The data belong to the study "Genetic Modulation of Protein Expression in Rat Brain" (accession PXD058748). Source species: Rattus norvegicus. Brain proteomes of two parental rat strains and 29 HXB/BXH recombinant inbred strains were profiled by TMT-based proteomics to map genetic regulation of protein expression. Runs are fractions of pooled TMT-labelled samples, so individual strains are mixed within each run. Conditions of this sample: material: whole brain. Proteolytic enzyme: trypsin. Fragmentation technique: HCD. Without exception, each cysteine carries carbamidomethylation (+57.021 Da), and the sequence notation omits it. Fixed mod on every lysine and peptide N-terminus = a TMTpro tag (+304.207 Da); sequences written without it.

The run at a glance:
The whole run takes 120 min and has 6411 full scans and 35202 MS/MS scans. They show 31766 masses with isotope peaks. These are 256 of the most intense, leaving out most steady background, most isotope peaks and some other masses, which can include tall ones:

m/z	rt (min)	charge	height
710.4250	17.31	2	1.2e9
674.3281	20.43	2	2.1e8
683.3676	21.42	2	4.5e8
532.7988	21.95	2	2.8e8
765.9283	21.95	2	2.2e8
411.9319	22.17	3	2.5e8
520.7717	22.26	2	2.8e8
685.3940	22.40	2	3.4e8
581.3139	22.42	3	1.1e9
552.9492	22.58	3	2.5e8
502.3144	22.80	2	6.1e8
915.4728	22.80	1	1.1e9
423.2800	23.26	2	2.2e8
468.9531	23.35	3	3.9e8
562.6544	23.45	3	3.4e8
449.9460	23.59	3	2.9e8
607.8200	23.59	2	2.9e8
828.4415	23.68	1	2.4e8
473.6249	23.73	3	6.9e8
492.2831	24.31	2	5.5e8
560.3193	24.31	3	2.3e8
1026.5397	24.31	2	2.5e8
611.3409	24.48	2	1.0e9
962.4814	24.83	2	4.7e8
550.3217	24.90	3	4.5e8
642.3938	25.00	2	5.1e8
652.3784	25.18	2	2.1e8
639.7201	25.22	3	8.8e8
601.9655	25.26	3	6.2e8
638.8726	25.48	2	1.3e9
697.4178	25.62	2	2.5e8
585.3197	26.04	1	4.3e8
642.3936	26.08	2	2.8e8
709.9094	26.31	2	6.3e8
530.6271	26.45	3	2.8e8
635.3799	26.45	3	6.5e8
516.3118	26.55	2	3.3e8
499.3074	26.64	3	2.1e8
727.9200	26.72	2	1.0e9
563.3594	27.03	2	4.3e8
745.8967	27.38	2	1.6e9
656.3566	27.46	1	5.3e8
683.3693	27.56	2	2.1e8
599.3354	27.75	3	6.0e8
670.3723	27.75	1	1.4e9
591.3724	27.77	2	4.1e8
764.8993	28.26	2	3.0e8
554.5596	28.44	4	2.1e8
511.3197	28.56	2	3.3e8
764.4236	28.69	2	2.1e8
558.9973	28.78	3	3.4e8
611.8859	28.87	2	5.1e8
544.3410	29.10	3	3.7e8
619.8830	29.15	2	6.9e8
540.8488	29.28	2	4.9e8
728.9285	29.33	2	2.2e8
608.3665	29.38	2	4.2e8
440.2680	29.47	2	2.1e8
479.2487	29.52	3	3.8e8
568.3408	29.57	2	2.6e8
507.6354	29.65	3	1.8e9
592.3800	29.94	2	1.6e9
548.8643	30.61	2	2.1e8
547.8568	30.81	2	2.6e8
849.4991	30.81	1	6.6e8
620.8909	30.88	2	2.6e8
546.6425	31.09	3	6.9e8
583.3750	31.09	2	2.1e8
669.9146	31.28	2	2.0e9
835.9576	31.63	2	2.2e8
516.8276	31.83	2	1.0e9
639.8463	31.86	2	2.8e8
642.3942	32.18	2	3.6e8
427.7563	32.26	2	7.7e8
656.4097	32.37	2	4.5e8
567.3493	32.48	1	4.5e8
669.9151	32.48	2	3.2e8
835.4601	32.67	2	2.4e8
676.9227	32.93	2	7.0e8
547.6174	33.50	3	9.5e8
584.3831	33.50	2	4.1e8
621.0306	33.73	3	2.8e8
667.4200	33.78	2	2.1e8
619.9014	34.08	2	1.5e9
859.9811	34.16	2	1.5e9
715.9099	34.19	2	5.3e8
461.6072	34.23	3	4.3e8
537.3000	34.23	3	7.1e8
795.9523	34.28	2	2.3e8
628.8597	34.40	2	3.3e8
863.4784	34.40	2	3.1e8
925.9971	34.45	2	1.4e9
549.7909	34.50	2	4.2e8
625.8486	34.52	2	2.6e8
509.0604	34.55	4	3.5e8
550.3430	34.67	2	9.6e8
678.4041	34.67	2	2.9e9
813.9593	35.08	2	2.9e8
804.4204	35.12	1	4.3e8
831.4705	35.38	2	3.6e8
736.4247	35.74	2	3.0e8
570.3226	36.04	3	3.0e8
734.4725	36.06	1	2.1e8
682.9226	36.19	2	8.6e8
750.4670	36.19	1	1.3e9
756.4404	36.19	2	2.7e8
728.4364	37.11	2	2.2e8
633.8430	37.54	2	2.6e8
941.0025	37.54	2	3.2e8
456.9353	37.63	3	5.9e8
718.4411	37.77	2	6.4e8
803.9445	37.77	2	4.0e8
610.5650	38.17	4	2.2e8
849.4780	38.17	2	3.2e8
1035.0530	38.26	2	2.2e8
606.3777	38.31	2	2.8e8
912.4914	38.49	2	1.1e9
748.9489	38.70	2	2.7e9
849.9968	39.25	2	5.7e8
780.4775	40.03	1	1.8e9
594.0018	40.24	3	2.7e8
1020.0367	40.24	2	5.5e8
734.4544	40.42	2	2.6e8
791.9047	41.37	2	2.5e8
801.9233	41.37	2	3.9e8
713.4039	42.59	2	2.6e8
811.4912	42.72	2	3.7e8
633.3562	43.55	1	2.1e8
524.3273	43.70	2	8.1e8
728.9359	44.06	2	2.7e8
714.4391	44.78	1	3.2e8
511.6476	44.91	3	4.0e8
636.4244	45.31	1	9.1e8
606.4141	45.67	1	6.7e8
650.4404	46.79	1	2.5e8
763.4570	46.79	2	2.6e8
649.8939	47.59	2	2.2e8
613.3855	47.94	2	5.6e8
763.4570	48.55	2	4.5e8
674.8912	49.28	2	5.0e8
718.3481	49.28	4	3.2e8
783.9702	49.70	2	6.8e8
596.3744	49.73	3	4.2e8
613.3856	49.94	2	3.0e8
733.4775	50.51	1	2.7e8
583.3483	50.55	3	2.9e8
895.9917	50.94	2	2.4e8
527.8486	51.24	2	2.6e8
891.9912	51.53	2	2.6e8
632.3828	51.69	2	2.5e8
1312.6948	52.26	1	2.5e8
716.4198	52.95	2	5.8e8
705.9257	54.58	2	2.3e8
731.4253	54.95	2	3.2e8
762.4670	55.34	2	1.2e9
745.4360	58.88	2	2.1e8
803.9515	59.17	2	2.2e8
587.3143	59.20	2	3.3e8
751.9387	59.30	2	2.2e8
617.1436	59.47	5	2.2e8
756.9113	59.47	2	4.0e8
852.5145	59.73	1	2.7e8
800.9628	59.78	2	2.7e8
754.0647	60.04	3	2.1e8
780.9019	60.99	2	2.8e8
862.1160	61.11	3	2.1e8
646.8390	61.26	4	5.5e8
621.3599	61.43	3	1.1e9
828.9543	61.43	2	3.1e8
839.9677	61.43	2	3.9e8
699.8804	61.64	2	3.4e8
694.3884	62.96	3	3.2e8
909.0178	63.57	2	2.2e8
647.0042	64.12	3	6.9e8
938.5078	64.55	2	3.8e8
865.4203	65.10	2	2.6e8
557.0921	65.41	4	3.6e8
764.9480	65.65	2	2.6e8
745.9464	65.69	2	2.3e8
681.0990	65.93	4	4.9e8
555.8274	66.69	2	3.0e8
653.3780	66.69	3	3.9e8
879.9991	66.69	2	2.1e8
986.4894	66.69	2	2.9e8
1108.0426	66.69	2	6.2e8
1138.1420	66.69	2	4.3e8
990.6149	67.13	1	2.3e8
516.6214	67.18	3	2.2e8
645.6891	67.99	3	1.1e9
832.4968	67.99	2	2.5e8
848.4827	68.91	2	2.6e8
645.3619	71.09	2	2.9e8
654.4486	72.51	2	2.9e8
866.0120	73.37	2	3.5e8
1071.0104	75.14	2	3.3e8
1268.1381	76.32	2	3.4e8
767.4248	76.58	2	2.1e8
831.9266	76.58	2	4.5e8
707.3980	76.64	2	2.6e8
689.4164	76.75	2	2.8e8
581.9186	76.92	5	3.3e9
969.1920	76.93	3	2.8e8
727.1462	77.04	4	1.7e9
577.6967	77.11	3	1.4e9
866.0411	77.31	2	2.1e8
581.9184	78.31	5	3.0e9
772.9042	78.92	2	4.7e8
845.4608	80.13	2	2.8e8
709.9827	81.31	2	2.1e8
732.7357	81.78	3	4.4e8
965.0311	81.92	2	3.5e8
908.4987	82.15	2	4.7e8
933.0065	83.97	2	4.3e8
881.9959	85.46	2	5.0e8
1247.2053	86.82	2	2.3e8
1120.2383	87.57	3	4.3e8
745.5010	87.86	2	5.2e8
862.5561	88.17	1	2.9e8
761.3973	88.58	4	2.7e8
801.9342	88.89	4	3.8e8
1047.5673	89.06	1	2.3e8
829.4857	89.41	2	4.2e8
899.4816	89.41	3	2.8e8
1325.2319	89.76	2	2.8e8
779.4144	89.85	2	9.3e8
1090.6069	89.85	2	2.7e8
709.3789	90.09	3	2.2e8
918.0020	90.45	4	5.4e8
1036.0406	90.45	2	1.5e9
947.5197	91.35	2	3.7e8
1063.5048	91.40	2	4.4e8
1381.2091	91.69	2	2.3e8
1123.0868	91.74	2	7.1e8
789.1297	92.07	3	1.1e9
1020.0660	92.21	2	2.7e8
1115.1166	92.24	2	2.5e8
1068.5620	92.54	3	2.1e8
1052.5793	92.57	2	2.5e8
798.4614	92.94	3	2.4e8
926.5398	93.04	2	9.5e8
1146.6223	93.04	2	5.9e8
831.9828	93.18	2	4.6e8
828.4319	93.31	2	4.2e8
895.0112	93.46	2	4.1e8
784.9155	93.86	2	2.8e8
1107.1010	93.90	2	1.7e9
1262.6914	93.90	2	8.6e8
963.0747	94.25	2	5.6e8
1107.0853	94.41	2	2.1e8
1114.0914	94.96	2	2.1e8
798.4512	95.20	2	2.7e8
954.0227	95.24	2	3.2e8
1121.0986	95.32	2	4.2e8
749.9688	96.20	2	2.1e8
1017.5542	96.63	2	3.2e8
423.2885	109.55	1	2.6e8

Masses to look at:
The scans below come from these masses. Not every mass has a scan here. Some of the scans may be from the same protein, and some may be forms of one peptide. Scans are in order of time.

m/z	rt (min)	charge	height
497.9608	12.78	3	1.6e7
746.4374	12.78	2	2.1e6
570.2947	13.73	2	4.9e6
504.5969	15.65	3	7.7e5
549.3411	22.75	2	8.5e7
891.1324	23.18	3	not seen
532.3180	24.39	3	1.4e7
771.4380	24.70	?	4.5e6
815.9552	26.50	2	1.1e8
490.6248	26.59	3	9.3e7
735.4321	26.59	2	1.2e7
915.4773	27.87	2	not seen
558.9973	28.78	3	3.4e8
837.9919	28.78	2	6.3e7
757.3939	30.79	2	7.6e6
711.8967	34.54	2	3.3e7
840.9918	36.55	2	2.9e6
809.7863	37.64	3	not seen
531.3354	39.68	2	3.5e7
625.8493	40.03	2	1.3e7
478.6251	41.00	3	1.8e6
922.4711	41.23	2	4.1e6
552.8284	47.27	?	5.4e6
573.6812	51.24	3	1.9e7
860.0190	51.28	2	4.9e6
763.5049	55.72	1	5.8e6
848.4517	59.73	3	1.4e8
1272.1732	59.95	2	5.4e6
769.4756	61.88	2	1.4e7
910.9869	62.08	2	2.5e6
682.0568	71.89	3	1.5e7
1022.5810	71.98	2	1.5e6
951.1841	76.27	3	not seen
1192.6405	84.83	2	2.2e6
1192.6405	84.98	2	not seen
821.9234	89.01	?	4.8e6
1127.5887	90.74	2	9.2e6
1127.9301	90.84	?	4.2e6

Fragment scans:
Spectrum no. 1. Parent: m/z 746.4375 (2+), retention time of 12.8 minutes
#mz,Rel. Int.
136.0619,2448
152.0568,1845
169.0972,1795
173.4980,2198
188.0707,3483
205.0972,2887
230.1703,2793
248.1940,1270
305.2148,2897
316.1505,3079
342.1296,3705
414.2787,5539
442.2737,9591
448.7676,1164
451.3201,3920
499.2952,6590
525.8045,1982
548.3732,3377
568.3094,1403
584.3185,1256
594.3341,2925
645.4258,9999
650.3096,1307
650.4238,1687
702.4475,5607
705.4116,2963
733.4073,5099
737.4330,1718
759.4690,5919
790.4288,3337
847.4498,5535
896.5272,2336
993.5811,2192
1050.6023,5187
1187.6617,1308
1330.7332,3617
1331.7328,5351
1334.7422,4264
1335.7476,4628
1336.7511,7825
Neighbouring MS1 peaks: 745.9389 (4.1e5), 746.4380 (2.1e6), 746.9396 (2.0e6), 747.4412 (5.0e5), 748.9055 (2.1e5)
Peptide call: HGPHGGPPK
Confidence: secure
Matched peaks: 305.2148 (intact tag), 414.2787 (a1), 442.2737 (b1), 448.7676 (y6^2), 451.3201 (y1), 499.2952 (b2), 525.8045 (y8^2), 548.3732 (y2), 645.4258 (y3), 702.4475 (y4), 705.4116 (a4), 733.4073 (b4), 737.4330 (parent-H2O^2), 759.4690 (y5), 790.4288 (b5), 847.4498 (b6), 896.5272 (y6), 993.5811 (y7), 1050.6023 (y8)

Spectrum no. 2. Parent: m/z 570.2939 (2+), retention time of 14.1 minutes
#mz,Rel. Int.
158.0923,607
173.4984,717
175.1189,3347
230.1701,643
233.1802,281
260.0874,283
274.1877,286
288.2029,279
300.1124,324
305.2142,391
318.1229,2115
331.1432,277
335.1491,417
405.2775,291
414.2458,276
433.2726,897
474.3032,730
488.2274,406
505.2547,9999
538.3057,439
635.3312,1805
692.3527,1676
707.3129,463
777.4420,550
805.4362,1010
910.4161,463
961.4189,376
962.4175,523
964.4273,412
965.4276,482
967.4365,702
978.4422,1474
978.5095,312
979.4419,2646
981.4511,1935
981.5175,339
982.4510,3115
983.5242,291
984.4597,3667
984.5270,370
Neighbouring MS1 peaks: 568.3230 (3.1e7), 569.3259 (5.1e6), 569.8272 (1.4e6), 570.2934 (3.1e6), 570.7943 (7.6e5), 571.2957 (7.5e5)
Peptide call: QSDGLCR
Confidence: secure
Matched peaks: 158.0923 (y1-NH3), 175.1189 (y1), 260.0874 (SDG internal), 305.2142 (intact tag), 318.1229 (y2-NH3), 331.1432 (GLC internal), 335.1491 (y2), 405.2775 (a1), 433.2726 (b1), 488.2274 (y4-NH3), 505.2547 (y4), 635.3312 (b3), 692.3527 (b4), 707.3129 (y6), 777.4420 (a5), 805.4362 (b5)

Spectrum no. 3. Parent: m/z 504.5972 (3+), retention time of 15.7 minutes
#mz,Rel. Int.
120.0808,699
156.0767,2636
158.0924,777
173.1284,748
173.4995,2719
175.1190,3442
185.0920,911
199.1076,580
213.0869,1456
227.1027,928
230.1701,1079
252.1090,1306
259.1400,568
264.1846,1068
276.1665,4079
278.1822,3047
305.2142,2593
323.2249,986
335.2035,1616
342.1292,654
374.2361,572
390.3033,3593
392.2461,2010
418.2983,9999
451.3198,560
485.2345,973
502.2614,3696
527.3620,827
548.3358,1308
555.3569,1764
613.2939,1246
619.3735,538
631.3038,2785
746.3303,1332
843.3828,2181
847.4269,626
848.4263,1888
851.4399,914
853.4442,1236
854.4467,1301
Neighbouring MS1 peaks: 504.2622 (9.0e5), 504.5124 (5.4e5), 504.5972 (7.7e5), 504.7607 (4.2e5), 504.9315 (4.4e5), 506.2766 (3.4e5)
Peptide call: IHNPDEPETR
Confidence: secure
Matched peaks: 158.0924 (y1-NH3), 175.1190 (y1), 185.0920 (PD-CO internal), 199.1076 (EP-CO internal), 213.0869 (PD internal), 227.1027 (EP internal), 252.1090 (HN internal), 259.1400 (y2-NH3), 276.1665 (y2), 278.1822 (b2^2), 305.2142 (intact tag), 335.2035 (b3^2), 342.1292 (PDE internal), 390.3033 (a1), 418.2983 (b1), 485.2345 (y4-NH3), 502.2614 (y4), 527.3620 (a2), 555.3569 (b2), 613.2939 (y5-H2O), 631.3038 (y5), 746.3303 (y6), 843.3828 (y7)

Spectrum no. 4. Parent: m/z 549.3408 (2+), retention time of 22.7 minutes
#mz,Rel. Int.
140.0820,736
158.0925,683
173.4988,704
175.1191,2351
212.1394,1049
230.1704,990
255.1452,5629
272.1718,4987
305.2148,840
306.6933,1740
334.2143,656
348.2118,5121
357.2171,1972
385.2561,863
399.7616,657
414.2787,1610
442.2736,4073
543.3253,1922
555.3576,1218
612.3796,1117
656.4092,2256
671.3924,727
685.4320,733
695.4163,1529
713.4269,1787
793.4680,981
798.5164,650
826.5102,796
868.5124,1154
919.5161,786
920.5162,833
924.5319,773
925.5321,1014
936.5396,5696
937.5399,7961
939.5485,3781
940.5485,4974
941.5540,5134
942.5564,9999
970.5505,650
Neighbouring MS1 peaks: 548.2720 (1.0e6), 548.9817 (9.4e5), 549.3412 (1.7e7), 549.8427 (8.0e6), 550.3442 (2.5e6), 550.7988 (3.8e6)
Peptide call: HLGTIPR
Confidence: secure
Matched peaks: 158.0925 (y1-NH3), 175.1191 (y1), 255.1452 (y2-NH3), 272.1718 (y2), 305.2148 (intact tag), 348.2118 (b4-H2O^2), 357.2171 (b4^2), 385.2561 (y3), 414.2787 (a1), 442.2736 (b1), 543.3253 (y5), 555.3576 (b2), 612.3796 (b3), 656.4092 (y6), 685.4320 (a4), 695.4163 (b4-H2O), 713.4269 (b4), 798.5164 (a5), 826.5102 (b5)

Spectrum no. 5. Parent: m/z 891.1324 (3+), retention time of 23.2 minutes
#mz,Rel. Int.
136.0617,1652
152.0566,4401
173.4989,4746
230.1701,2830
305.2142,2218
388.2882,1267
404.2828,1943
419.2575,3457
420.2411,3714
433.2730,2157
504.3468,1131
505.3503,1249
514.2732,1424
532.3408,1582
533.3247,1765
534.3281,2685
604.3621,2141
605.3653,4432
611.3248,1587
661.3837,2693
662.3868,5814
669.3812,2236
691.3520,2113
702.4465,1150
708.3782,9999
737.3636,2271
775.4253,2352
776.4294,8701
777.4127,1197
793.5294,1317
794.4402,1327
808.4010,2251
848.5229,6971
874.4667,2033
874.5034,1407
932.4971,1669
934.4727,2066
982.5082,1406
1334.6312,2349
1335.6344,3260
Peptide call: DSTEAPKPESSPEPPPGQGR
Confidence: probable
Matched peaks: 305.2142 (intact tag), 420.2411 (b1), 514.2732 (y5), 611.3248 (y6), 669.3812 (b7^2), 691.3520 (y7-NH3), 708.3782 (y7), 737.3636 (b4), 808.4010 (b5), 932.4971 (y15^2), 934.4727 (y9), 982.5082 (b13^2), 1334.6312 (y13), 1335.6344 (y13 M+1)

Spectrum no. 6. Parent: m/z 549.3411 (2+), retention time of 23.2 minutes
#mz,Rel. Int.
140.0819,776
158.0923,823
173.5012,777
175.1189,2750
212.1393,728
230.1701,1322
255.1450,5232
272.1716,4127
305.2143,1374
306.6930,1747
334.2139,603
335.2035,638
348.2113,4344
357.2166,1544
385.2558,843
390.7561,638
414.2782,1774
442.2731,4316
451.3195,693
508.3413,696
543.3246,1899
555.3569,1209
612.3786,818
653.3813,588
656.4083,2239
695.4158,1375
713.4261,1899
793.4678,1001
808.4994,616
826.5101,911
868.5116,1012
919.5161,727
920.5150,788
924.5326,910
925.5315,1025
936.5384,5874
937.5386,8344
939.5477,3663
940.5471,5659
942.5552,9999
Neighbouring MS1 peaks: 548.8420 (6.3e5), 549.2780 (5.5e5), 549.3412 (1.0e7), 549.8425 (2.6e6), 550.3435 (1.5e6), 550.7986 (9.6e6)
The same precursor as scan 4 and at about the same time. The peaks in common include that scan's b4, b4^2, b5, y1, y2, y3, y5 and y6.
Peptide call: HLGTIPR
Confidence: secure
Matched peaks: 158.0923 (y1-NH3), 175.1189 (y1), 255.1450 (y2-NH3), 272.1716 (y2), 305.2143 (intact tag), 348.2113 (b4-H2O^2), 357.2166 (b4^2), 385.2558 (y3), 414.2782 (a1), 442.2731 (b1), 543.3246 (y5), 555.3569 (b2), 612.3786 (b3), 656.4083 (y6), 695.4158 (b4-H2O), 713.4261 (b4), 808.4994 (b5-H2O), 826.5101 (b5)

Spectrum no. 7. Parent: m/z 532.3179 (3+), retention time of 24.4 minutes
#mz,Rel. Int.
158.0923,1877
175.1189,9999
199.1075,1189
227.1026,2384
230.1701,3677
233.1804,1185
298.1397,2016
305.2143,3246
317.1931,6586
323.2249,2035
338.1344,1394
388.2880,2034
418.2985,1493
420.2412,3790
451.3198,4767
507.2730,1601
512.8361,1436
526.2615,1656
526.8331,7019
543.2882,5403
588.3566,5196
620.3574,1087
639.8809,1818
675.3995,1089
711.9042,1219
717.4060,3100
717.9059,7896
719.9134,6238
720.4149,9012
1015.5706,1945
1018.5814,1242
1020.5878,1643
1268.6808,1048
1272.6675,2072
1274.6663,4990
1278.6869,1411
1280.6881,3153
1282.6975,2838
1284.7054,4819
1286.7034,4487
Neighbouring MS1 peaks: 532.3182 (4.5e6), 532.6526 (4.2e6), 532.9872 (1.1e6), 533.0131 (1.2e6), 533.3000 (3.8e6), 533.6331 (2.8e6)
Peptide call: DSLKPEAAR
Confidence: secure
Matched peaks: 158.0923 (y1-NH3), 175.1189 (y1), 298.1397 (PEA internal), 305.2143 (intact tag), 317.1931 (y3), 420.2412 (b1), 507.2730 (b2), 526.2615 (y5-NH3), 526.8331 (b4^2), 543.2882 (y5), 588.3566 (y8^2), 620.3574 (b3), 639.8809 (b6^2), 675.3995 (b7^2)

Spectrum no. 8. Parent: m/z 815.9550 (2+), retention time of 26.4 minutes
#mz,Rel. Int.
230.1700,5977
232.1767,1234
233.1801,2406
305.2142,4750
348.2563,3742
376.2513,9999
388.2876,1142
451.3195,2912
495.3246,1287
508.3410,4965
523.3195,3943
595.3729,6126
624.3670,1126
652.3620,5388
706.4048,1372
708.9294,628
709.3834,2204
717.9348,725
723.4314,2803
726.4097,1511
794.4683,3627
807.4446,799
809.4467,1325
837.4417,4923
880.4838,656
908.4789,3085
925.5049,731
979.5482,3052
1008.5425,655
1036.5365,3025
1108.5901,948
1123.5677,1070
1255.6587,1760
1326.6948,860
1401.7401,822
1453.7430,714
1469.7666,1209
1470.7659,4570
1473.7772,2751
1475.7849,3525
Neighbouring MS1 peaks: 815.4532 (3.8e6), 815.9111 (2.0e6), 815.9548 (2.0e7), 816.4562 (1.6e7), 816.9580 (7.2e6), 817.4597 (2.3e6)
Peptide call: AFEGQAQSGK
Confidence: secure
Matched peaks: 305.2142 (intact tag), 348.2563 (a1), 376.2513 (b1), 451.3195 (y1), 495.3246 (a2), 508.3410 (y2), 523.3195 (b2), 595.3729 (y3), 624.3670 (a3), 652.3620 (b3), 706.4048 (y4-NH3), 709.3834 (b4), 723.4314 (y4), 794.4683 (y5), 807.4446 (parent-NH3^2), 809.4467 (a5), 837.4417 (b5), 880.4838 (a6), 908.4789 (b6), 979.5482 (y7), 1008.5425 (a7), 1036.5365 (b7), 1108.5901 (y8), 1123.5677 (b8), 1255.6587 (y9)

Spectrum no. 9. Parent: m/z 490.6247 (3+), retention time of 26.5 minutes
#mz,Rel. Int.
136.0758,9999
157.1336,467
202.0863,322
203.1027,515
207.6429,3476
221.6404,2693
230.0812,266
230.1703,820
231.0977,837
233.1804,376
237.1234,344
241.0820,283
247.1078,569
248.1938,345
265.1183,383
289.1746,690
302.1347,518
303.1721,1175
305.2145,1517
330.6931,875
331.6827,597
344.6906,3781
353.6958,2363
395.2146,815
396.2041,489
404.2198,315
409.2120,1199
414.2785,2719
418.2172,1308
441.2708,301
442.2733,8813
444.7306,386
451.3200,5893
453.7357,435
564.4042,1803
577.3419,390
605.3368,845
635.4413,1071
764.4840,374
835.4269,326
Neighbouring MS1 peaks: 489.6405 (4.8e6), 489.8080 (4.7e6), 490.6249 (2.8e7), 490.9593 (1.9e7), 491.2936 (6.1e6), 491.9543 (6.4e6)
Peptide call: HYTEAIK
Confidence: secure
Matched peaks: 136.0758 (immonium Y), 203.1027 (TE-CO internal), 221.6404 (b1^2), 231.0977 (TE internal), 237.1234 (YT-CO internal), 247.1078 (YT-H2O internal), 265.1183 (YT internal), 302.1347 (TEA internal), 303.1721 (b2^2), 305.2145 (intact tag), 344.6906 (b3-H2O^2), 353.6958 (b3^2), 409.2120 (b4-H2O^2), 414.2785 (a1), 418.2172 (b4^2), 442.2733 (b1), 444.7306 (b5-H2O^2), 451.3200 (y1), 453.7357 (b5^2), 564.4042 (y2), 577.3419 (a2), 605.3368 (b2), 635.4413 (y3), 764.4840 (y4), 835.4269 (b4)

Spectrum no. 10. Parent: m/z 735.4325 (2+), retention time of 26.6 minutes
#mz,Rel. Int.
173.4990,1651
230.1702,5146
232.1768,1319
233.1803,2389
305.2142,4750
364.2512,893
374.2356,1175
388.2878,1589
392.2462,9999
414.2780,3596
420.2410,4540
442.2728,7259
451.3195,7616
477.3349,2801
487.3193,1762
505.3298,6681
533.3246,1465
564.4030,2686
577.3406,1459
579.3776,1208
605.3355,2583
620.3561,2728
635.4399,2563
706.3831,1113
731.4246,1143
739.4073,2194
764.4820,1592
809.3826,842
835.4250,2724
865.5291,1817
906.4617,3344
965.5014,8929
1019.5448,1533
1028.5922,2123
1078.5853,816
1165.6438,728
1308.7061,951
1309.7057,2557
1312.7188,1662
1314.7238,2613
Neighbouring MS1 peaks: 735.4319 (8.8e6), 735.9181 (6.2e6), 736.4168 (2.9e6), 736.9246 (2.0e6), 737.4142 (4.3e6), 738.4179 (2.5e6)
The same neutral mass as scan 9, at another charge and at about the same time. Recurring here: scan 9's b1, b2, b4, y1, y2, y3 and y4.
Peptide call: HYTEAIK
Confidence: secure
Matched peaks: 305.2142 (intact tag), 374.2356 (y4-NH3^2), 414.2780 (a1), 442.2728 (b1), 451.3195 (y1), 564.4030 (y2), 577.3406 (a2), 605.3355 (b2), 635.4399 (y3), 706.3831 (b3), 764.4820 (y4), 835.4250 (b4), 865.5291 (y5), 906.4617 (b5), 1019.5448 (b6), 1028.5922 (y6)

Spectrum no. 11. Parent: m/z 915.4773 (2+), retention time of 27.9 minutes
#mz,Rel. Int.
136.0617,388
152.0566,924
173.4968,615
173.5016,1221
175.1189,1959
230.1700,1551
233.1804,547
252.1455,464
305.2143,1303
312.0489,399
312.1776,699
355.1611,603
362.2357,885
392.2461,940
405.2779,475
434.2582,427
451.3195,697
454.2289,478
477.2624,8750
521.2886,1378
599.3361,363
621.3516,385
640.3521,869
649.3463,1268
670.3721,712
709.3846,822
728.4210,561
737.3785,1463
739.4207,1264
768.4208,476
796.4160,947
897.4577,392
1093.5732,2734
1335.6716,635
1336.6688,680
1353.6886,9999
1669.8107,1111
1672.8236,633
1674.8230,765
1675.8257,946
Peptide call: GDPYPQEVGATVHR
Confidence: secure
Matched peaks: 175.1189 (y1), 305.2143 (intact tag), 312.1776 (y2), 355.1611 (PQE internal), 362.2357 (b1), 454.2289 (PQEV internal), 477.2624 (b2), 640.3521 (y6), 709.3846 (a4), 737.3785 (b4), 739.4207 (y7), 1093.5732 (y10), 1335.6716 (y12-H2O), 1336.6688 (y12-NH3), 1353.6886 (y12)

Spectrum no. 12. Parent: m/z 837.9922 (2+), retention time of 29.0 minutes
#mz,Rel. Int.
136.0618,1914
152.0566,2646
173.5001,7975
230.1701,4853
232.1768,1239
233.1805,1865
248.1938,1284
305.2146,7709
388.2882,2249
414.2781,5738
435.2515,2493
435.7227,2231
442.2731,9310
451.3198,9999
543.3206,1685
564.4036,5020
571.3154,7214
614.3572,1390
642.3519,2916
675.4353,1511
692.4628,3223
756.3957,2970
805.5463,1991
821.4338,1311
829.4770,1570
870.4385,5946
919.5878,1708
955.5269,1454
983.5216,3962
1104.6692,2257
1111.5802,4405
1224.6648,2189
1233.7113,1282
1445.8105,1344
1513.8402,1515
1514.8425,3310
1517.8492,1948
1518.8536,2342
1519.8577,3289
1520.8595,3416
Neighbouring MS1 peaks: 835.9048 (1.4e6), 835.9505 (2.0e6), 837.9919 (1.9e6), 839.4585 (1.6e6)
Peptide call: HEANNLQLK
Confidence: secure
Matched peaks: 305.2146 (intact tag), 414.2781 (a1), 435.7227 (b5^2), 442.2731 (b1), 451.3198 (y1), 543.3206 (a2), 564.4036 (y2), 571.3154 (b2), 614.3572 (a3), 642.3519 (b3), 675.4353 (y3-NH3), 692.4628 (y3), 756.3957 (b4), 805.5463 (y4), 829.4770 (parent-NH3^2), 870.4385 (b5), 919.5878 (y5), 955.5269 (a6), 983.5216 (b6), 1104.6692 (y7), 1111.5802 (b7), 1224.6648 (b8), 1233.7113 (y8)

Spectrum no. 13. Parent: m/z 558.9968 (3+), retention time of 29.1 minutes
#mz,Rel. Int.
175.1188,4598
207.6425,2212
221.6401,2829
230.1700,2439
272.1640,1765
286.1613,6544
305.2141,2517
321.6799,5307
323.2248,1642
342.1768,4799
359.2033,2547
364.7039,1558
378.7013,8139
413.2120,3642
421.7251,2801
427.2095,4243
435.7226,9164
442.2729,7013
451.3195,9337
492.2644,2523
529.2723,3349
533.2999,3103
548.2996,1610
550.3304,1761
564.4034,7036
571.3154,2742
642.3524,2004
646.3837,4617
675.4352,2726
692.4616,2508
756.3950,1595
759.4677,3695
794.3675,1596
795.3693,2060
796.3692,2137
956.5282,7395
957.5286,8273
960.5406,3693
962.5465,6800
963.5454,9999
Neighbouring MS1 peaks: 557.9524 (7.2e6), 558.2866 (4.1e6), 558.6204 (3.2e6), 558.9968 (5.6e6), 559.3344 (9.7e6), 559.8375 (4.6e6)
Same neutral mass as scan 12, at another charge and at about the same time. The peaks in common include scan 12's b1, b2, b3, b4, b5^2, y1, y2 and y3.
Peptide call: HEANNLQLK
Confidence: secure
Matched peaks: 221.6401 (b1^2), 286.1613 (b2^2), 305.2141 (intact tag), 321.6799 (b3^2), 342.1768 (NNL internal), 378.7013 (b4^2), 413.2120 (ANNL internal), 427.2095 (b5-NH3^2), 435.7226 (b5^2), 442.2729 (b1), 451.3195 (y1), 492.2644 (b6^2), 564.4034 (y2), 571.3154 (b2), 642.3524 (b3), 675.4352 (y3-NH3), 692.4616 (y3), 756.3950 (b4)

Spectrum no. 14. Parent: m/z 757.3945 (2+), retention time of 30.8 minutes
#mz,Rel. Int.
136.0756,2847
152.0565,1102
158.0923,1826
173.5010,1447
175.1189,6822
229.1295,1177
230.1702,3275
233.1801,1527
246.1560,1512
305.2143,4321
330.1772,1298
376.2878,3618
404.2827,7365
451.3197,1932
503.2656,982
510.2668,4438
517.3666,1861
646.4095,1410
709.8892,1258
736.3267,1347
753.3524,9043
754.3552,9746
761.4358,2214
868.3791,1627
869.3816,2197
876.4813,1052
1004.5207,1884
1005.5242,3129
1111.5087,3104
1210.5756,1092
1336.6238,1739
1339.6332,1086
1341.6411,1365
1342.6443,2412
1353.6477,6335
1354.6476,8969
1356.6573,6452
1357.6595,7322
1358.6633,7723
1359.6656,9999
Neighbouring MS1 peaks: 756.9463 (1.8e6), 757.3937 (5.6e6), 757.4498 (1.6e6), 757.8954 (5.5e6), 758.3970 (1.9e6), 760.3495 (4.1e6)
Peptide call: VIEDNEYTAR
Confidence: secure
Matched peaks: 136.0756 (immonium Y), 158.0923 (y1-NH3), 175.1189 (y1), 229.1295 (y2-NH3), 246.1560 (y2), 305.2143 (intact tag), 330.1772 (y3-NH3), 376.2878 (a1), 404.2827 (b1), 510.2668 (y4), 517.3666 (b2), 646.4095 (b3), 736.3267 (y6-NH3), 753.3524 (y6), 761.4358 (b4), 868.3791 (y7), 1004.5207 (b6)

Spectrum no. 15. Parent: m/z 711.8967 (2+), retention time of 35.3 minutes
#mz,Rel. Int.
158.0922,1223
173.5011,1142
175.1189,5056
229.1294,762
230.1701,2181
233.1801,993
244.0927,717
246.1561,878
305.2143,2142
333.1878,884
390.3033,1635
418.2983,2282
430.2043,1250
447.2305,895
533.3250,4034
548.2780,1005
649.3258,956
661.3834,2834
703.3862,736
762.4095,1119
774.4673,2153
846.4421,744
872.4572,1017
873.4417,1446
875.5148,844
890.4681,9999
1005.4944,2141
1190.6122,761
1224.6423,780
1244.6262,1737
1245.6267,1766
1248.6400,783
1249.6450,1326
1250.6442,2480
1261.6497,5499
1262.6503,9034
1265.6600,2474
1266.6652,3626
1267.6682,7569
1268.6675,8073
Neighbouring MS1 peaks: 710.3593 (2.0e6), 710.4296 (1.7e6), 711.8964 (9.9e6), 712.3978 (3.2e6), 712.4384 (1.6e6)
Peptide call: LDQLTTNSAR
Confidence: secure
Matched peaks: 158.0922 (y1-NH3), 175.1189 (y1), 229.1294 (y2-NH3), 244.0927 (DQ internal), 246.1561 (y2), 305.2143 (intact tag), 333.1878 (y3), 390.3033 (a1), 418.2983 (b1), 430.2043 (y4-NH3), 447.2305 (y4), 533.3250 (b2), 548.2780 (y5), 649.3258 (y6), 661.3834 (b3), 703.3862 (parent-NH3^2), 762.4095 (y7), 774.4673 (b4), 872.4572 (y8-H2O), 873.4417 (y8-NH3), 875.5148 (b5), 890.4681 (y8), 1005.4944 (y9)

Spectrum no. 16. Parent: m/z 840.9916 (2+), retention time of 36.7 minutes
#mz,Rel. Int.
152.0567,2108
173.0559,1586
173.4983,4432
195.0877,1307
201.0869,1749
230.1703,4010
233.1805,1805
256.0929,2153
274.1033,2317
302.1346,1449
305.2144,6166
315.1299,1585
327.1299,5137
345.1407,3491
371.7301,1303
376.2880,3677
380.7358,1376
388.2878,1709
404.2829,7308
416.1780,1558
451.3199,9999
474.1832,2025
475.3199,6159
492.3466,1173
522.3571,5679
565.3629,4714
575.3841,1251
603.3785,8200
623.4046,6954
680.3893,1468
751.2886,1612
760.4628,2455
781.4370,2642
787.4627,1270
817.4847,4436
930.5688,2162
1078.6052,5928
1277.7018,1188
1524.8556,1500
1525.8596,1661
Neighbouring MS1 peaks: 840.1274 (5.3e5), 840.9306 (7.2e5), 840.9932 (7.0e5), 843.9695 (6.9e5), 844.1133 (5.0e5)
Peptide call: VAQPSITDNK
Confidence: secure
Matched peaks: 305.2144 (intact tag), 376.2880 (a1), 404.2829 (b1), 451.3199 (y1), 475.3199 (b2), 565.3629 (y2), 575.3841 (a3), 603.3785 (b3), 680.3893 (y3), 781.4370 (y4), 787.4627 (b5), 1078.6052 (y7), 1277.7018 (y9)

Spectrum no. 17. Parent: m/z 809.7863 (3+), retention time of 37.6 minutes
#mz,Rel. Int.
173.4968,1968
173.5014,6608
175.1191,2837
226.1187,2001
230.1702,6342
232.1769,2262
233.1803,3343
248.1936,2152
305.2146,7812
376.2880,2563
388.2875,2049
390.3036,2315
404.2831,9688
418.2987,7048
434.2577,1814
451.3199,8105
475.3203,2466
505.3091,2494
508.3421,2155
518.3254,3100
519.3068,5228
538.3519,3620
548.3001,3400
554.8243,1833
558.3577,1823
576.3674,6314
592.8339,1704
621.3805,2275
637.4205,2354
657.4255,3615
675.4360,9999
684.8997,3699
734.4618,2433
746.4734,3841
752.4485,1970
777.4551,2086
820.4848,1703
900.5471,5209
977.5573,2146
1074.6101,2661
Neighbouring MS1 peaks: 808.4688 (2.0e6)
Peptide call: VATVPQHATSGPGPADVSK
Confidence: secure
Matched peaks: 226.1187 (PQ internal), 305.2146 (intact tag), 376.2880 (a1), 404.2831 (b1), 451.3199 (y1), 475.3203 (b2), 519.3068 (b7^2), 538.3519 (y2), 554.8243 (b8^2), 558.3577 (b3-H2O), 576.3674 (b3), 637.4205 (y3), 657.4255 (b4-H2O), 675.4360 (b4), 752.4485 (y4), 900.5471 (b6), 977.5573 (y7), 1074.6101 (y8)

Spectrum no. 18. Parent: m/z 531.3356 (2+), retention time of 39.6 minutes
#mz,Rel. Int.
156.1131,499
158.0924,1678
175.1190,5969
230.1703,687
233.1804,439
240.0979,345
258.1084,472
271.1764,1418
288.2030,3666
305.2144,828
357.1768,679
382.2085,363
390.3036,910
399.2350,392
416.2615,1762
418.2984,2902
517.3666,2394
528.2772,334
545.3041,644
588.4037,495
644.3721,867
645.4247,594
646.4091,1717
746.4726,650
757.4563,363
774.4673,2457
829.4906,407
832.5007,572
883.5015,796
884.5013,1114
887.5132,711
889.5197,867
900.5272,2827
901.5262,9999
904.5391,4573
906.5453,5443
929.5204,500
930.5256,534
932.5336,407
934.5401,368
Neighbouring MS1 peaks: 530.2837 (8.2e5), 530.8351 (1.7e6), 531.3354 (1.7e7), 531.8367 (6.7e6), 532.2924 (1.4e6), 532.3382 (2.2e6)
Peptide call: LVAGELR
Confidence: secure
Matched peaks: 158.0924 (y1-NH3), 175.1190 (y1), 240.0979 (AGE-H2O internal), 258.1084 (AGE internal), 271.1764 (y2-NH3), 288.2030 (y2), 305.2144 (intact tag), 357.1768 (VAGE internal), 390.3036 (a1), 399.2350 (y3-H2O), 418.2984 (b1), 517.3666 (b2), 528.2772 (y5-NH3), 545.3041 (y5), 588.4037 (b3), 644.3721 (y6), 645.4247 (b4), 746.4726 (a5), 774.4673 (b5)

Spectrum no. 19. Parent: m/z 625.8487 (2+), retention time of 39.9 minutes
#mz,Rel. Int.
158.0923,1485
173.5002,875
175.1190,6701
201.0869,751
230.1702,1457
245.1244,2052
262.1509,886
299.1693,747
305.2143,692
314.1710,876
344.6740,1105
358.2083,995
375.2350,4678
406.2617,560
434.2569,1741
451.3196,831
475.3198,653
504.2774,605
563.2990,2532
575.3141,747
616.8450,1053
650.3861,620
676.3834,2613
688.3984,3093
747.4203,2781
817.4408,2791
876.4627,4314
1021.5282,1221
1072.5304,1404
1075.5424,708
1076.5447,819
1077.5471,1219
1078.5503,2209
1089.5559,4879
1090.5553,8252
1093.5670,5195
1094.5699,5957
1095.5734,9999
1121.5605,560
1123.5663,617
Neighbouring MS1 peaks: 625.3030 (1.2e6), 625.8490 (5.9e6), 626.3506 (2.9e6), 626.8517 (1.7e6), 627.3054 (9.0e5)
Peptide call: EELAELSR
Confidence: secure
Matched peaks: 158.0923 (y1-NH3), 175.1190 (y1), 201.0869 (AE internal), 245.1244 (y2-NH3), 262.1509 (y2), 305.2143 (intact tag), 314.1710 (ELA internal), 358.2083 (y3-NH3), 375.2350 (y3), 406.2617 (a1), 434.2569 (b1), 504.2774 (y4), 563.2990 (b2), 575.3141 (y5), 616.8450 (parent-H2O^2), 676.3834 (b3), 688.3984 (y6), 747.4203 (b4), 817.4408 (y7), 876.4627 (b5)

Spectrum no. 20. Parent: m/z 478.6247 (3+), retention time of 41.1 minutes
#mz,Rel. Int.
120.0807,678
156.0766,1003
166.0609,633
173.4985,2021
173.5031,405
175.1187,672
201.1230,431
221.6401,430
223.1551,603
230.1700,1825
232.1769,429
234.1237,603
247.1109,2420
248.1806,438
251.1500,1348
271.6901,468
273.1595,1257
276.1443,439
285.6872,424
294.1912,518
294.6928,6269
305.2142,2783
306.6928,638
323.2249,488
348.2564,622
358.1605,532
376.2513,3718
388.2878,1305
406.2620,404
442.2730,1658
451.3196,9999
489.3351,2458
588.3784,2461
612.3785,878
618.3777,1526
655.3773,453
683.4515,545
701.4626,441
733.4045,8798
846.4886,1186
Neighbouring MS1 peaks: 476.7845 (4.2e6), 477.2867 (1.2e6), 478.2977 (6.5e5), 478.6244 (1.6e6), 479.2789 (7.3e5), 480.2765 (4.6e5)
Peptide call: ALEDLHK
Confidence: secure
Matched peaks: 223.1551 (LH-CO internal), 251.1500 (LH internal), 294.6928 (y2^2), 305.2142 (intact tag), 348.2564 (a1), 358.1605 (LED internal), 376.2513 (b1), 451.3196 (y1), 489.3351 (b2), 588.3784 (y2), 618.3777 (b3), 683.4515 (y3-H2O), 701.4626 (y3), 733.4045 (b4), 846.4886 (b5)

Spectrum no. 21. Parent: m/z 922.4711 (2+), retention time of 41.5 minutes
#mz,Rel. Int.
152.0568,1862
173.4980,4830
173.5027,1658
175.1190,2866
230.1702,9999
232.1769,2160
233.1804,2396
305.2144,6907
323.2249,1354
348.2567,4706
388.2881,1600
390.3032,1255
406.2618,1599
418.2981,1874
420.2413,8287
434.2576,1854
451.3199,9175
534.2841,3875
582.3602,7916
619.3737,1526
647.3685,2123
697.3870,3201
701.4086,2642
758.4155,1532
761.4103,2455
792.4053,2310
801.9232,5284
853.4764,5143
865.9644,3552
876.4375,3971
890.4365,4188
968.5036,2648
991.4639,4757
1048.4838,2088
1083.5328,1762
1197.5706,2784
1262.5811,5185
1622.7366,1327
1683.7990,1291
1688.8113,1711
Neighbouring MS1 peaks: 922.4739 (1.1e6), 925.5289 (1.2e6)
Peptide call: DNLNDDGVDMK
Confidence: secure
Matched peaks: 305.2144 (intact tag), 420.2413 (b1), 451.3199 (y1), 534.2841 (b2), 582.3602 (y2), 619.3737 (a3), 647.3685 (b3), 697.3870 (y3), 761.4103 (b4), 853.4764 (y5), 876.4375 (b5), 968.5036 (y6), 991.4639 (b6), 1048.4838 (b7), 1083.5328 (y7), 1197.5706 (y8), 1262.5811 (b9)

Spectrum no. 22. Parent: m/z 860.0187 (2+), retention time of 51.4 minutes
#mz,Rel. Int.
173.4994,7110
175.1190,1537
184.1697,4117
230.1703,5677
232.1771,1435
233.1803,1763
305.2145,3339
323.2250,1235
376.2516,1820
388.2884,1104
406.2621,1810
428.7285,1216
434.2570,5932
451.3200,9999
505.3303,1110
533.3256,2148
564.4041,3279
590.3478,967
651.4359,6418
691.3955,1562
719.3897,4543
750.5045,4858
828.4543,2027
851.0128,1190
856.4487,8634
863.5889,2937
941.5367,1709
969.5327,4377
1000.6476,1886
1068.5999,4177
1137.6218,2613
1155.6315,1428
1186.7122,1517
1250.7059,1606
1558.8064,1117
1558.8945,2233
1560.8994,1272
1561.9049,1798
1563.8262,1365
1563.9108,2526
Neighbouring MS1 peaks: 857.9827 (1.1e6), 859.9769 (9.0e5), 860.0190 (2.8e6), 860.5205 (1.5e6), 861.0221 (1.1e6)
Peptide call: EVGEHLVSIK
Confidence: secure
Matched peaks: 305.2145 (intact tag), 406.2621 (a1), 428.7285 (b5^2), 434.2570 (b1), 451.3200 (y1), 505.3303 (a2), 533.3256 (b2), 564.4041 (y2), 590.3478 (b3), 651.4359 (y3), 691.3955 (a4), 719.3897 (b4), 750.5045 (y4), 828.4543 (a5), 851.0128 (parent-H2O^2), 856.4487 (b5), 863.5889 (y5), 941.5367 (a6), 969.5327 (b6), 1000.6476 (y6), 1068.5999 (b7), 1137.6218 (b8-H2O), 1155.6315 (b8), 1186.7122 (y8), 1250.7059 (b9-H2O)

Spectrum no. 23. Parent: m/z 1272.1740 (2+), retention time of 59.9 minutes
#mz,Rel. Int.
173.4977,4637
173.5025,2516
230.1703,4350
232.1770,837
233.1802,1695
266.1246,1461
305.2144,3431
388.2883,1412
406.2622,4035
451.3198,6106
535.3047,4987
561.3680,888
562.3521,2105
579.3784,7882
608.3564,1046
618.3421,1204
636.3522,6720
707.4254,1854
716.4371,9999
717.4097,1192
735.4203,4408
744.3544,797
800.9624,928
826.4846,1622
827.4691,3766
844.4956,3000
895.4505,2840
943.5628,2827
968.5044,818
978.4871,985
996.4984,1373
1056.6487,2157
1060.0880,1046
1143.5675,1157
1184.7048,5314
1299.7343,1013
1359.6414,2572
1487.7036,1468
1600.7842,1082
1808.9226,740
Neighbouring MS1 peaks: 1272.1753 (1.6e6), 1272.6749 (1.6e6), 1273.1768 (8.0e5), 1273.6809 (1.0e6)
Peptide call: TETVCTFTDGALVQHQK
Confidence: secure
Matched peaks: 266.1246 (QH internal), 305.2144 (intact tag), 406.2622 (b1), 451.3198 (y1), 535.3047 (b2), 561.3680 (y2-H2O), 562.3521 (y2-NH3), 579.3784 (y2), 608.3564 (a3), 618.3421 (b3-H2O), 636.3522 (b3), 707.4254 (a4), 716.4371 (y3), 717.4097 (b4-H2O), 735.4203 (b4), 826.4846 (y4-H2O), 827.4691 (y4-NH3), 844.4956 (y4), 895.4505 (b5), 943.5628 (y5), 968.5044 (a6), 978.4871 (b6-H2O), 996.4984 (b6), 1056.6487 (y6), 1143.5675 (b7), 1184.7048 (y8), 1299.7343 (y9), 1359.6414 (b9), 1487.7036 (b11), 1600.7842 (b12), 1808.9226 (y13)

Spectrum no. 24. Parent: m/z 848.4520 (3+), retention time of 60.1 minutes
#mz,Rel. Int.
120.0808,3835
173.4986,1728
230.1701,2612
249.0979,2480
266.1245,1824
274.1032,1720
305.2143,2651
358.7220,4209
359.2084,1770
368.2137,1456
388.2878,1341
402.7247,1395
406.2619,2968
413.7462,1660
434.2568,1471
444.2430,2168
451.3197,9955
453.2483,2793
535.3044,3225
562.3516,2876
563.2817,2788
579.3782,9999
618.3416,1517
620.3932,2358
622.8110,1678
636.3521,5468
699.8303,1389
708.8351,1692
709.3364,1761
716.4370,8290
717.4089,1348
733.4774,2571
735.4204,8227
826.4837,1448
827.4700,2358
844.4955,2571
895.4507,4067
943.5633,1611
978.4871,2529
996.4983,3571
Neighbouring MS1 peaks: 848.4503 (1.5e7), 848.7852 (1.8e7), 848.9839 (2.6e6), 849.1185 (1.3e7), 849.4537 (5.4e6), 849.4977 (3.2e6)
The same neutral mass as scan 23, in a different charge state and at about the same time. The peaks in common include that scan's b4, b5, b6, y1, y2, y3, y4 and y5.
Peptide call: TETVCTFTDGALVQHQK
Confidence: secure
Matched peaks: 120.0808 (immonium F), 266.1245 (QH internal), 274.1032 (TDG internal), 305.2143 (intact tag), 358.7220 (y3^2), 406.2619 (b1), 451.3197 (y1), 535.3044 (b2), 562.3516 (y2-NH3), 579.3782 (y2), 618.3416 (b3-H2O), 636.3521 (b3), 716.4370 (y3), 717.4089 (b4-H2O), 735.4204 (b4), 826.4837 (y4-H2O), 827.4700 (y4-NH3), 844.4955 (y4), 895.4507 (b5), 943.5633 (y5), 978.4871 (b6-H2O), 996.4983 (b6)

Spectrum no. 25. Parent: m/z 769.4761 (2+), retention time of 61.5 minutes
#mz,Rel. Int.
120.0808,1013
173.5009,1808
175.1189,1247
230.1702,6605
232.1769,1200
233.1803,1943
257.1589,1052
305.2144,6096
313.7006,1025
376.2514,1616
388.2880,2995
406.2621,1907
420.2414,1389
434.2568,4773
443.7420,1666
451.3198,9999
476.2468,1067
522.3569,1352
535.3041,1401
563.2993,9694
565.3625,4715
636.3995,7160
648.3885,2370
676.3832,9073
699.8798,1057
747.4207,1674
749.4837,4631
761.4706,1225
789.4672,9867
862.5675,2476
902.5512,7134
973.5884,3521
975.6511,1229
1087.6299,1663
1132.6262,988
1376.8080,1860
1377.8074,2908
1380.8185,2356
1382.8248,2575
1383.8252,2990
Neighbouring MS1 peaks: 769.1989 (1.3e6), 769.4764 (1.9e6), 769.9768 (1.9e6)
Peptide call: EEILLANK
Confidence: secure
Matched peaks: 305.2144 (intact tag), 406.2621 (a1), 434.2568 (b1), 451.3198 (y1), 535.3041 (a2), 563.2993 (b2), 565.3625 (y2), 636.3995 (y3), 648.3885 (a3), 676.3832 (b3), 749.4837 (y4), 761.4706 (a4), 789.4672 (b4), 862.5675 (y5), 902.5512 (b5), 973.5884 (b6), 975.6511 (y6), 1087.6299 (b7)

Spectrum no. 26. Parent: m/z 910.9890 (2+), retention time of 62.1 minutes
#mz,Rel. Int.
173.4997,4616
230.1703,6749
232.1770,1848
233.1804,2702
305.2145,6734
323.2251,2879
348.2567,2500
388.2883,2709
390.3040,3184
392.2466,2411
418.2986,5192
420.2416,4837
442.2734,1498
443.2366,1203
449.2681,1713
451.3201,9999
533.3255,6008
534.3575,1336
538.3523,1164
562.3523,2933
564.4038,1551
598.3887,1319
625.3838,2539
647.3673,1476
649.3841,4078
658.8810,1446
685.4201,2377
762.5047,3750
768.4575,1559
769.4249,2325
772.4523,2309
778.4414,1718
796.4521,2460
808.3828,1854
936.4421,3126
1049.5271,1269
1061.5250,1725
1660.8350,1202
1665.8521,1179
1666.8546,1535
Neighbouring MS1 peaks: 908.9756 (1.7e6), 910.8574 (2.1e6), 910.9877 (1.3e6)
Peptide call: DVCEQIFSSK
Confidence: secure
Matched peaks: 305.2145 (intact tag), 392.2466 (a1), 420.2416 (b1), 451.3201 (y1), 538.3523 (y2), 625.3838 (y3), 772.4523 (y4), 808.3828 (b4), 936.4421 (b5), 1049.5271 (b6)

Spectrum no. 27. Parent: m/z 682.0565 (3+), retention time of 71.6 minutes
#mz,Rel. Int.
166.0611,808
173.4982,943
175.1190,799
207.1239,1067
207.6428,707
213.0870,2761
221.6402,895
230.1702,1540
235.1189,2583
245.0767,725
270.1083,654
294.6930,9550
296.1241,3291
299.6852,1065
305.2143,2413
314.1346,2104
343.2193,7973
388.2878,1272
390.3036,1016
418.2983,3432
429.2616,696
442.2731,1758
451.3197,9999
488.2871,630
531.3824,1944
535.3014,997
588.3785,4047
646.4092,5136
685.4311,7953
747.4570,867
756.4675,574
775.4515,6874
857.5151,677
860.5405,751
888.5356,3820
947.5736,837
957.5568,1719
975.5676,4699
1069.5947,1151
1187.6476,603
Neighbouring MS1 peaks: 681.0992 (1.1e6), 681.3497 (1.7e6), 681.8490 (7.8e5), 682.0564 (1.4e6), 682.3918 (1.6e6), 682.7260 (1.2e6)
Peptide call: LLDELSPDTAPHK
Confidence: secure
Matched peaks: 207.1239 (PH-CO internal), 213.0870 (PD internal), 235.1189 (PH internal), 245.0767 (DE internal), 294.6930 (y2^2), 296.1241 (PDT-H2O internal), 305.2143 (intact tag), 314.1346 (PDT internal), 343.2193 (y3^2), 390.3036 (a1), 418.2983 (b1), 429.2616 (y5^2), 451.3197 (y1), 531.3824 (b2), 535.3014 (y7^2), 588.3785 (y2), 646.4092 (b3), 685.4311 (y3), 747.4570 (a4), 756.4675 (y4), 775.4515 (b4), 857.5151 (y5), 860.5405 (a5), 888.5356 (b5), 947.5736 (a6), 957.5568 (b6-H2O), 975.5676 (b6), 1069.5947 (y7), 1187.6476 (b8)

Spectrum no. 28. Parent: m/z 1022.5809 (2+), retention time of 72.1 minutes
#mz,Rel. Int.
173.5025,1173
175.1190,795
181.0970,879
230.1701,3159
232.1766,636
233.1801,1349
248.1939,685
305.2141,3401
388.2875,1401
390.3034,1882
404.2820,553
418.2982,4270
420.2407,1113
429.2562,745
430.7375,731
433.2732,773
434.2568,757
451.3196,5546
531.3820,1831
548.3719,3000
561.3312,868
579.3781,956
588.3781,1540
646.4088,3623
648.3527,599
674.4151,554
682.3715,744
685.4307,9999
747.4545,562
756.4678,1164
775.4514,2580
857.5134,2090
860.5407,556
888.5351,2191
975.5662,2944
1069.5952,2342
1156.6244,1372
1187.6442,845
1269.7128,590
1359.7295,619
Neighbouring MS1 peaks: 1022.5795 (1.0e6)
The same neutral mass as scan 27, at another charge and at about the same time. Recurring here: that scan's b6, b8, y1, y2, y3, y4, y5 and y7.
Peptide call: LLDELSPDTAPHK
Confidence: secure
Matched peaks: 305.2141 (intact tag), 390.3034 (a1), 418.2982 (b1), 451.3196 (y1), 531.3820 (b2), 588.3781 (y2), 646.4088 (b3), 685.4307 (y3), 747.4545 (a4), 756.4678 (y4), 775.4514 (b4), 857.5134 (y5), 860.5407 (a5), 888.5351 (b5), 975.5662 (b6), 1069.5952 (y7), 1156.6244 (y8), 1187.6442 (b8), 1269.7128 (y9), 1359.7295 (b10)

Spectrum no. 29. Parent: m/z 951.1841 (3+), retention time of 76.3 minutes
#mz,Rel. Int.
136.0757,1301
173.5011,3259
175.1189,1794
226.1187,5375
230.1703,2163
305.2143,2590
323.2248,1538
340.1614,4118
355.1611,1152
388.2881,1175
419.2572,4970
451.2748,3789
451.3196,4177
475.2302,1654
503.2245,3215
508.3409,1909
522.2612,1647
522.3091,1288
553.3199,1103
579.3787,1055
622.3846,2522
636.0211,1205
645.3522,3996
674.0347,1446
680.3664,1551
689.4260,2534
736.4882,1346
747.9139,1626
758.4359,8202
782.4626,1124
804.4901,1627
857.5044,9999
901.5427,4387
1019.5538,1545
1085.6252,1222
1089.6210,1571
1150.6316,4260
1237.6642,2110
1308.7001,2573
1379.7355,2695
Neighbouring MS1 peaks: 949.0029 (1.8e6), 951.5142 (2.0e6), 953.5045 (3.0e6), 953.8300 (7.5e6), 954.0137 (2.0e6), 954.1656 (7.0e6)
Peptide call: NPELVPQNYIAASPSQSVVQHLR
Confidence: probable
Matched peaks: 136.0757 (immonium Y), 175.1189 (y1), 226.1187 (PQ internal), 305.2143 (intact tag), 340.1614 (PQN internal), 419.2572 (b1), 503.2245 (PQNY internal), 553.3199 (y4), 645.3522 (b3), 758.4359 (b4), 857.5044 (b5), 1150.6316 (y10), 1237.6642 (y11), 1308.7001 (y12), 1379.7355 (y13)
Apparently also in the isolation window: RLDPDAIPSPQLTELPPQQK/3 at m/z 951.21, with 451.3196 (y1), 579.3787 (y2), 689.4260 (b3), 804.4901 (y4), 901.5427 (y5), 1085.6252 (b7)

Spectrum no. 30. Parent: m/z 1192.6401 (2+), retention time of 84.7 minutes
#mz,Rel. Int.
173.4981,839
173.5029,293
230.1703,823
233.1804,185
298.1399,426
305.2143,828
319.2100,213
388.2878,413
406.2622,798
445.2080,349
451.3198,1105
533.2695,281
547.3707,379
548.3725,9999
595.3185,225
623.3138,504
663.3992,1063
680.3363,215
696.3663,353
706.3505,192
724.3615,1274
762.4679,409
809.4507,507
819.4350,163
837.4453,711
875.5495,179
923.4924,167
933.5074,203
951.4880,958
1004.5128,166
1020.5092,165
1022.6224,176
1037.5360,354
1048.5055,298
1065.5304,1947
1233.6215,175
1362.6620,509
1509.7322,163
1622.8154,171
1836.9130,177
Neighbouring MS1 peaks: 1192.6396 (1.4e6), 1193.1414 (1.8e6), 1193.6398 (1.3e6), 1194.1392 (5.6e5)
Peptide call: TGCTINNPAEFIVDPK
Confidence: secure
Matched peaks: 298.1399 (PAE internal), 305.2143 (intact tag), 406.2622 (b1), 445.2080 (PAEF internal), 451.3198 (y1), 548.3725 (y2), 595.3185 (a3), 623.3138 (b3), 663.3992 (y3), 696.3663 (a4), 706.3505 (b4-H2O), 724.3615 (b4), 762.4679 (y4), 809.4507 (a5), 819.4350 (b5-H2O), 837.4453 (b5), 875.5495 (y5), 923.4924 (a6), 951.4880 (b6), 1022.6224 (y6), 1037.5360 (a7), 1048.5055 (b7-NH3), 1065.5304 (b7), 1233.6215 (b9), 1362.6620 (b10), 1509.7322 (b11), 1622.8154 (b12), 1836.9130 (b14)

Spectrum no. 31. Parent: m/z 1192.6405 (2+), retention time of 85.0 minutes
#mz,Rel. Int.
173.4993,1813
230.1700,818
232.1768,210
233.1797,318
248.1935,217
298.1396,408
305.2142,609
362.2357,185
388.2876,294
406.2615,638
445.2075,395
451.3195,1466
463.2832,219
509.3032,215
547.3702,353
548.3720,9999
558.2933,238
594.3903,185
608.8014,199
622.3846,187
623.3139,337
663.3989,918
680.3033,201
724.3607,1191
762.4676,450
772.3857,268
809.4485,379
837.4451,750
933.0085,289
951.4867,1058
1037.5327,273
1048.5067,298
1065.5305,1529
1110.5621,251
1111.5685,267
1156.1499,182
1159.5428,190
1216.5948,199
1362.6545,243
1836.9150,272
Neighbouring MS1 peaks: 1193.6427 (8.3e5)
The same precursor as scan 30 and at about the same time. Shared peaks include scan 30's b6, b7, b10, b14, y1, y2, y3 and y4.
Peptide call: TGCTINNPAEFIVDPK
Confidence: secure
Matched peaks: 298.1396 (PAE internal), 305.2142 (intact tag), 406.2615 (b1), 445.2075 (PAEF internal), 451.3195 (y1), 463.2832 (b2), 548.3720 (y2), 558.2933 (PAEFI internal), 623.3139 (b3), 663.3989 (y3), 724.3607 (b4), 762.4676 (y4), 809.4485 (a5), 837.4451 (b5), 951.4867 (b6), 1037.5327 (a7), 1048.5067 (b7-NH3), 1065.5305 (b7), 1216.5948 (b9-NH3), 1362.6545 (b10), 1836.9150 (b14)

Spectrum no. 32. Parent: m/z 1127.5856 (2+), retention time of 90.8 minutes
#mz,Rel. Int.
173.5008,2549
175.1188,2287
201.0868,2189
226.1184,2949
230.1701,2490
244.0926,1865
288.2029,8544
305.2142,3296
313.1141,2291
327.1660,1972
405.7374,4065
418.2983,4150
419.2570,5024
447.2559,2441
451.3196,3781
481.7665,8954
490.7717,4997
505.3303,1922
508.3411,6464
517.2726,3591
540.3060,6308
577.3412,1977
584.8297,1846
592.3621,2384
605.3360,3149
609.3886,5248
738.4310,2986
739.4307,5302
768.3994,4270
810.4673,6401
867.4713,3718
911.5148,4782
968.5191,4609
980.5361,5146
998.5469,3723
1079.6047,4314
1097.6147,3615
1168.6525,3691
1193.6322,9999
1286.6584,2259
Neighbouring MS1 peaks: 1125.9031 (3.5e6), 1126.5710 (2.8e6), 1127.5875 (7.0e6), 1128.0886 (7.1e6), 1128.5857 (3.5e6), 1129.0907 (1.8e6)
Peptide call: NWYVTPEITITDNDLR
Confidence: secure
Matched peaks: 175.1188 (y1), 288.2029 (y2), 305.2142 (intact tag), 419.2570 (b1), 517.2726 (y4), 577.3412 (a2), 605.3360 (b2), 768.3994 (b3), 867.4713 (b4), 968.5191 (b5), 1286.6584 (y11)

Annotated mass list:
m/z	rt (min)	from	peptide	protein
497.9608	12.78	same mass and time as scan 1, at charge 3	HGPHGGPPK	Iqsec1
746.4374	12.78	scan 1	HGPHGGPPK	Iqsec1
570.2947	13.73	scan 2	QSDGLCR	Lyn
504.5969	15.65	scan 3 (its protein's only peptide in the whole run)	IHNPDEPETR	C2cd5 (rests on one peptide)
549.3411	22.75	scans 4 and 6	HLGTIPR	Gfap
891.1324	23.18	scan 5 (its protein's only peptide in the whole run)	DSTEAPKPESSPEPPPGQGR	Ints1 (rests on one peptide)
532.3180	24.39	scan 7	DSLKPEAAR	Thop1
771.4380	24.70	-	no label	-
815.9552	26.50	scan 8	AFEGQAQSGK	Slc2a3
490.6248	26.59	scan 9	HYTEAIK	Stip1
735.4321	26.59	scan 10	HYTEAIK	Stip1
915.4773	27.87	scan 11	GDPYPQEVGATVHR	Fech
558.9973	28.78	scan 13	HEANNLQLK	Stip1
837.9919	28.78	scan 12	HEANNLQLK	Stip1
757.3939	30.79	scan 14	VIEDNEYTAR	Lyn
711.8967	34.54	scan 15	LDQLTTNSAR	Gfap
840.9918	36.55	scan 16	VAQPSITDNK	Flna
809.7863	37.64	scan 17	VATVPQHATSGPGPADVSK	Flna
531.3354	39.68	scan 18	LVAGELR	Igsf8
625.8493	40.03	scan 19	EELAELSR	Ttc19
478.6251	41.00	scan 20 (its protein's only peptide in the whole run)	ALEDLHK	Jund (rests on one peptide)
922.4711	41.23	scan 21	DNLNDDGVDMK	Lyn
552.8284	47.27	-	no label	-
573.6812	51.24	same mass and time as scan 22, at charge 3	EVGEHLVSIK	Flnb
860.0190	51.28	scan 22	EVGEHLVSIK	Flnb
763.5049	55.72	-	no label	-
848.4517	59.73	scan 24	TETVCTFTDGALVQHQK	Fabp5
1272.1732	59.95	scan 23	TETVCTFTDGALVQHQK	Fabp5
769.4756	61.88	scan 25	EEILLANK	Aldh18a1
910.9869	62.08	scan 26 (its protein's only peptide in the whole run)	DVCEQIFSSK	Reck (rests on one peptide)
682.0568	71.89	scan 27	LLDELSPDTAPHK	Fech
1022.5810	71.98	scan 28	LLDELSPDTAPHK	Fech
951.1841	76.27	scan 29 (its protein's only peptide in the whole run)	NPELVPQNYIAASPSQSVVQHLR	Vwa8 (rests on one peptide)
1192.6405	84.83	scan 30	TGCTINNPAEFIVDPK	Flnb
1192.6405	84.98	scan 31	TGCTINNPAEFIVDPK	Flnb
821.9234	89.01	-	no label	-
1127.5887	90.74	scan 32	NWYVTPEITITDNDLR	Ajm1
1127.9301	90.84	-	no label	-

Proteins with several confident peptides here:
- Scans 2, 14 and 21: 3 peptides of Tyrosine-protein kinase Lyn (Lyn, Q07014). These scans cover residues 10-20, 214-220 and 391-400 of its 512 residues.
- Scans 4, 6 and 15: 2 peptides of Glial fibrillary acidic protein (Gfap, P47819). These scans cover residues 28-34 and 125-134 of its 430 residues.
- Scans 9, 10, 12 and 13: 2 peptides of Stress-induced-phosphoprotein 1 (Stip1, O35814). These scans cover residues 101-109 and 382-388 of its 543 residues.
- Scans 11, 27 and 28: 2 peptides of Ferrochelatase (Fech, A0A8I6GEM4). These scans cover residues 176-188 and 303-316 of its 453 residues.
- Scans 16 and 17: 2 peptides of Filamin A (Flna, A0A8I5ZV49). These scans cover residues 1815-1824 and 2541-2559 of its 2647 residues.
- Scans 22, 30 and 31: 2 peptides of Filamin B (Flnb, A0A0G2JXT8). These scans cover residues 658-673 and 1970-1979 of its 2602 residues.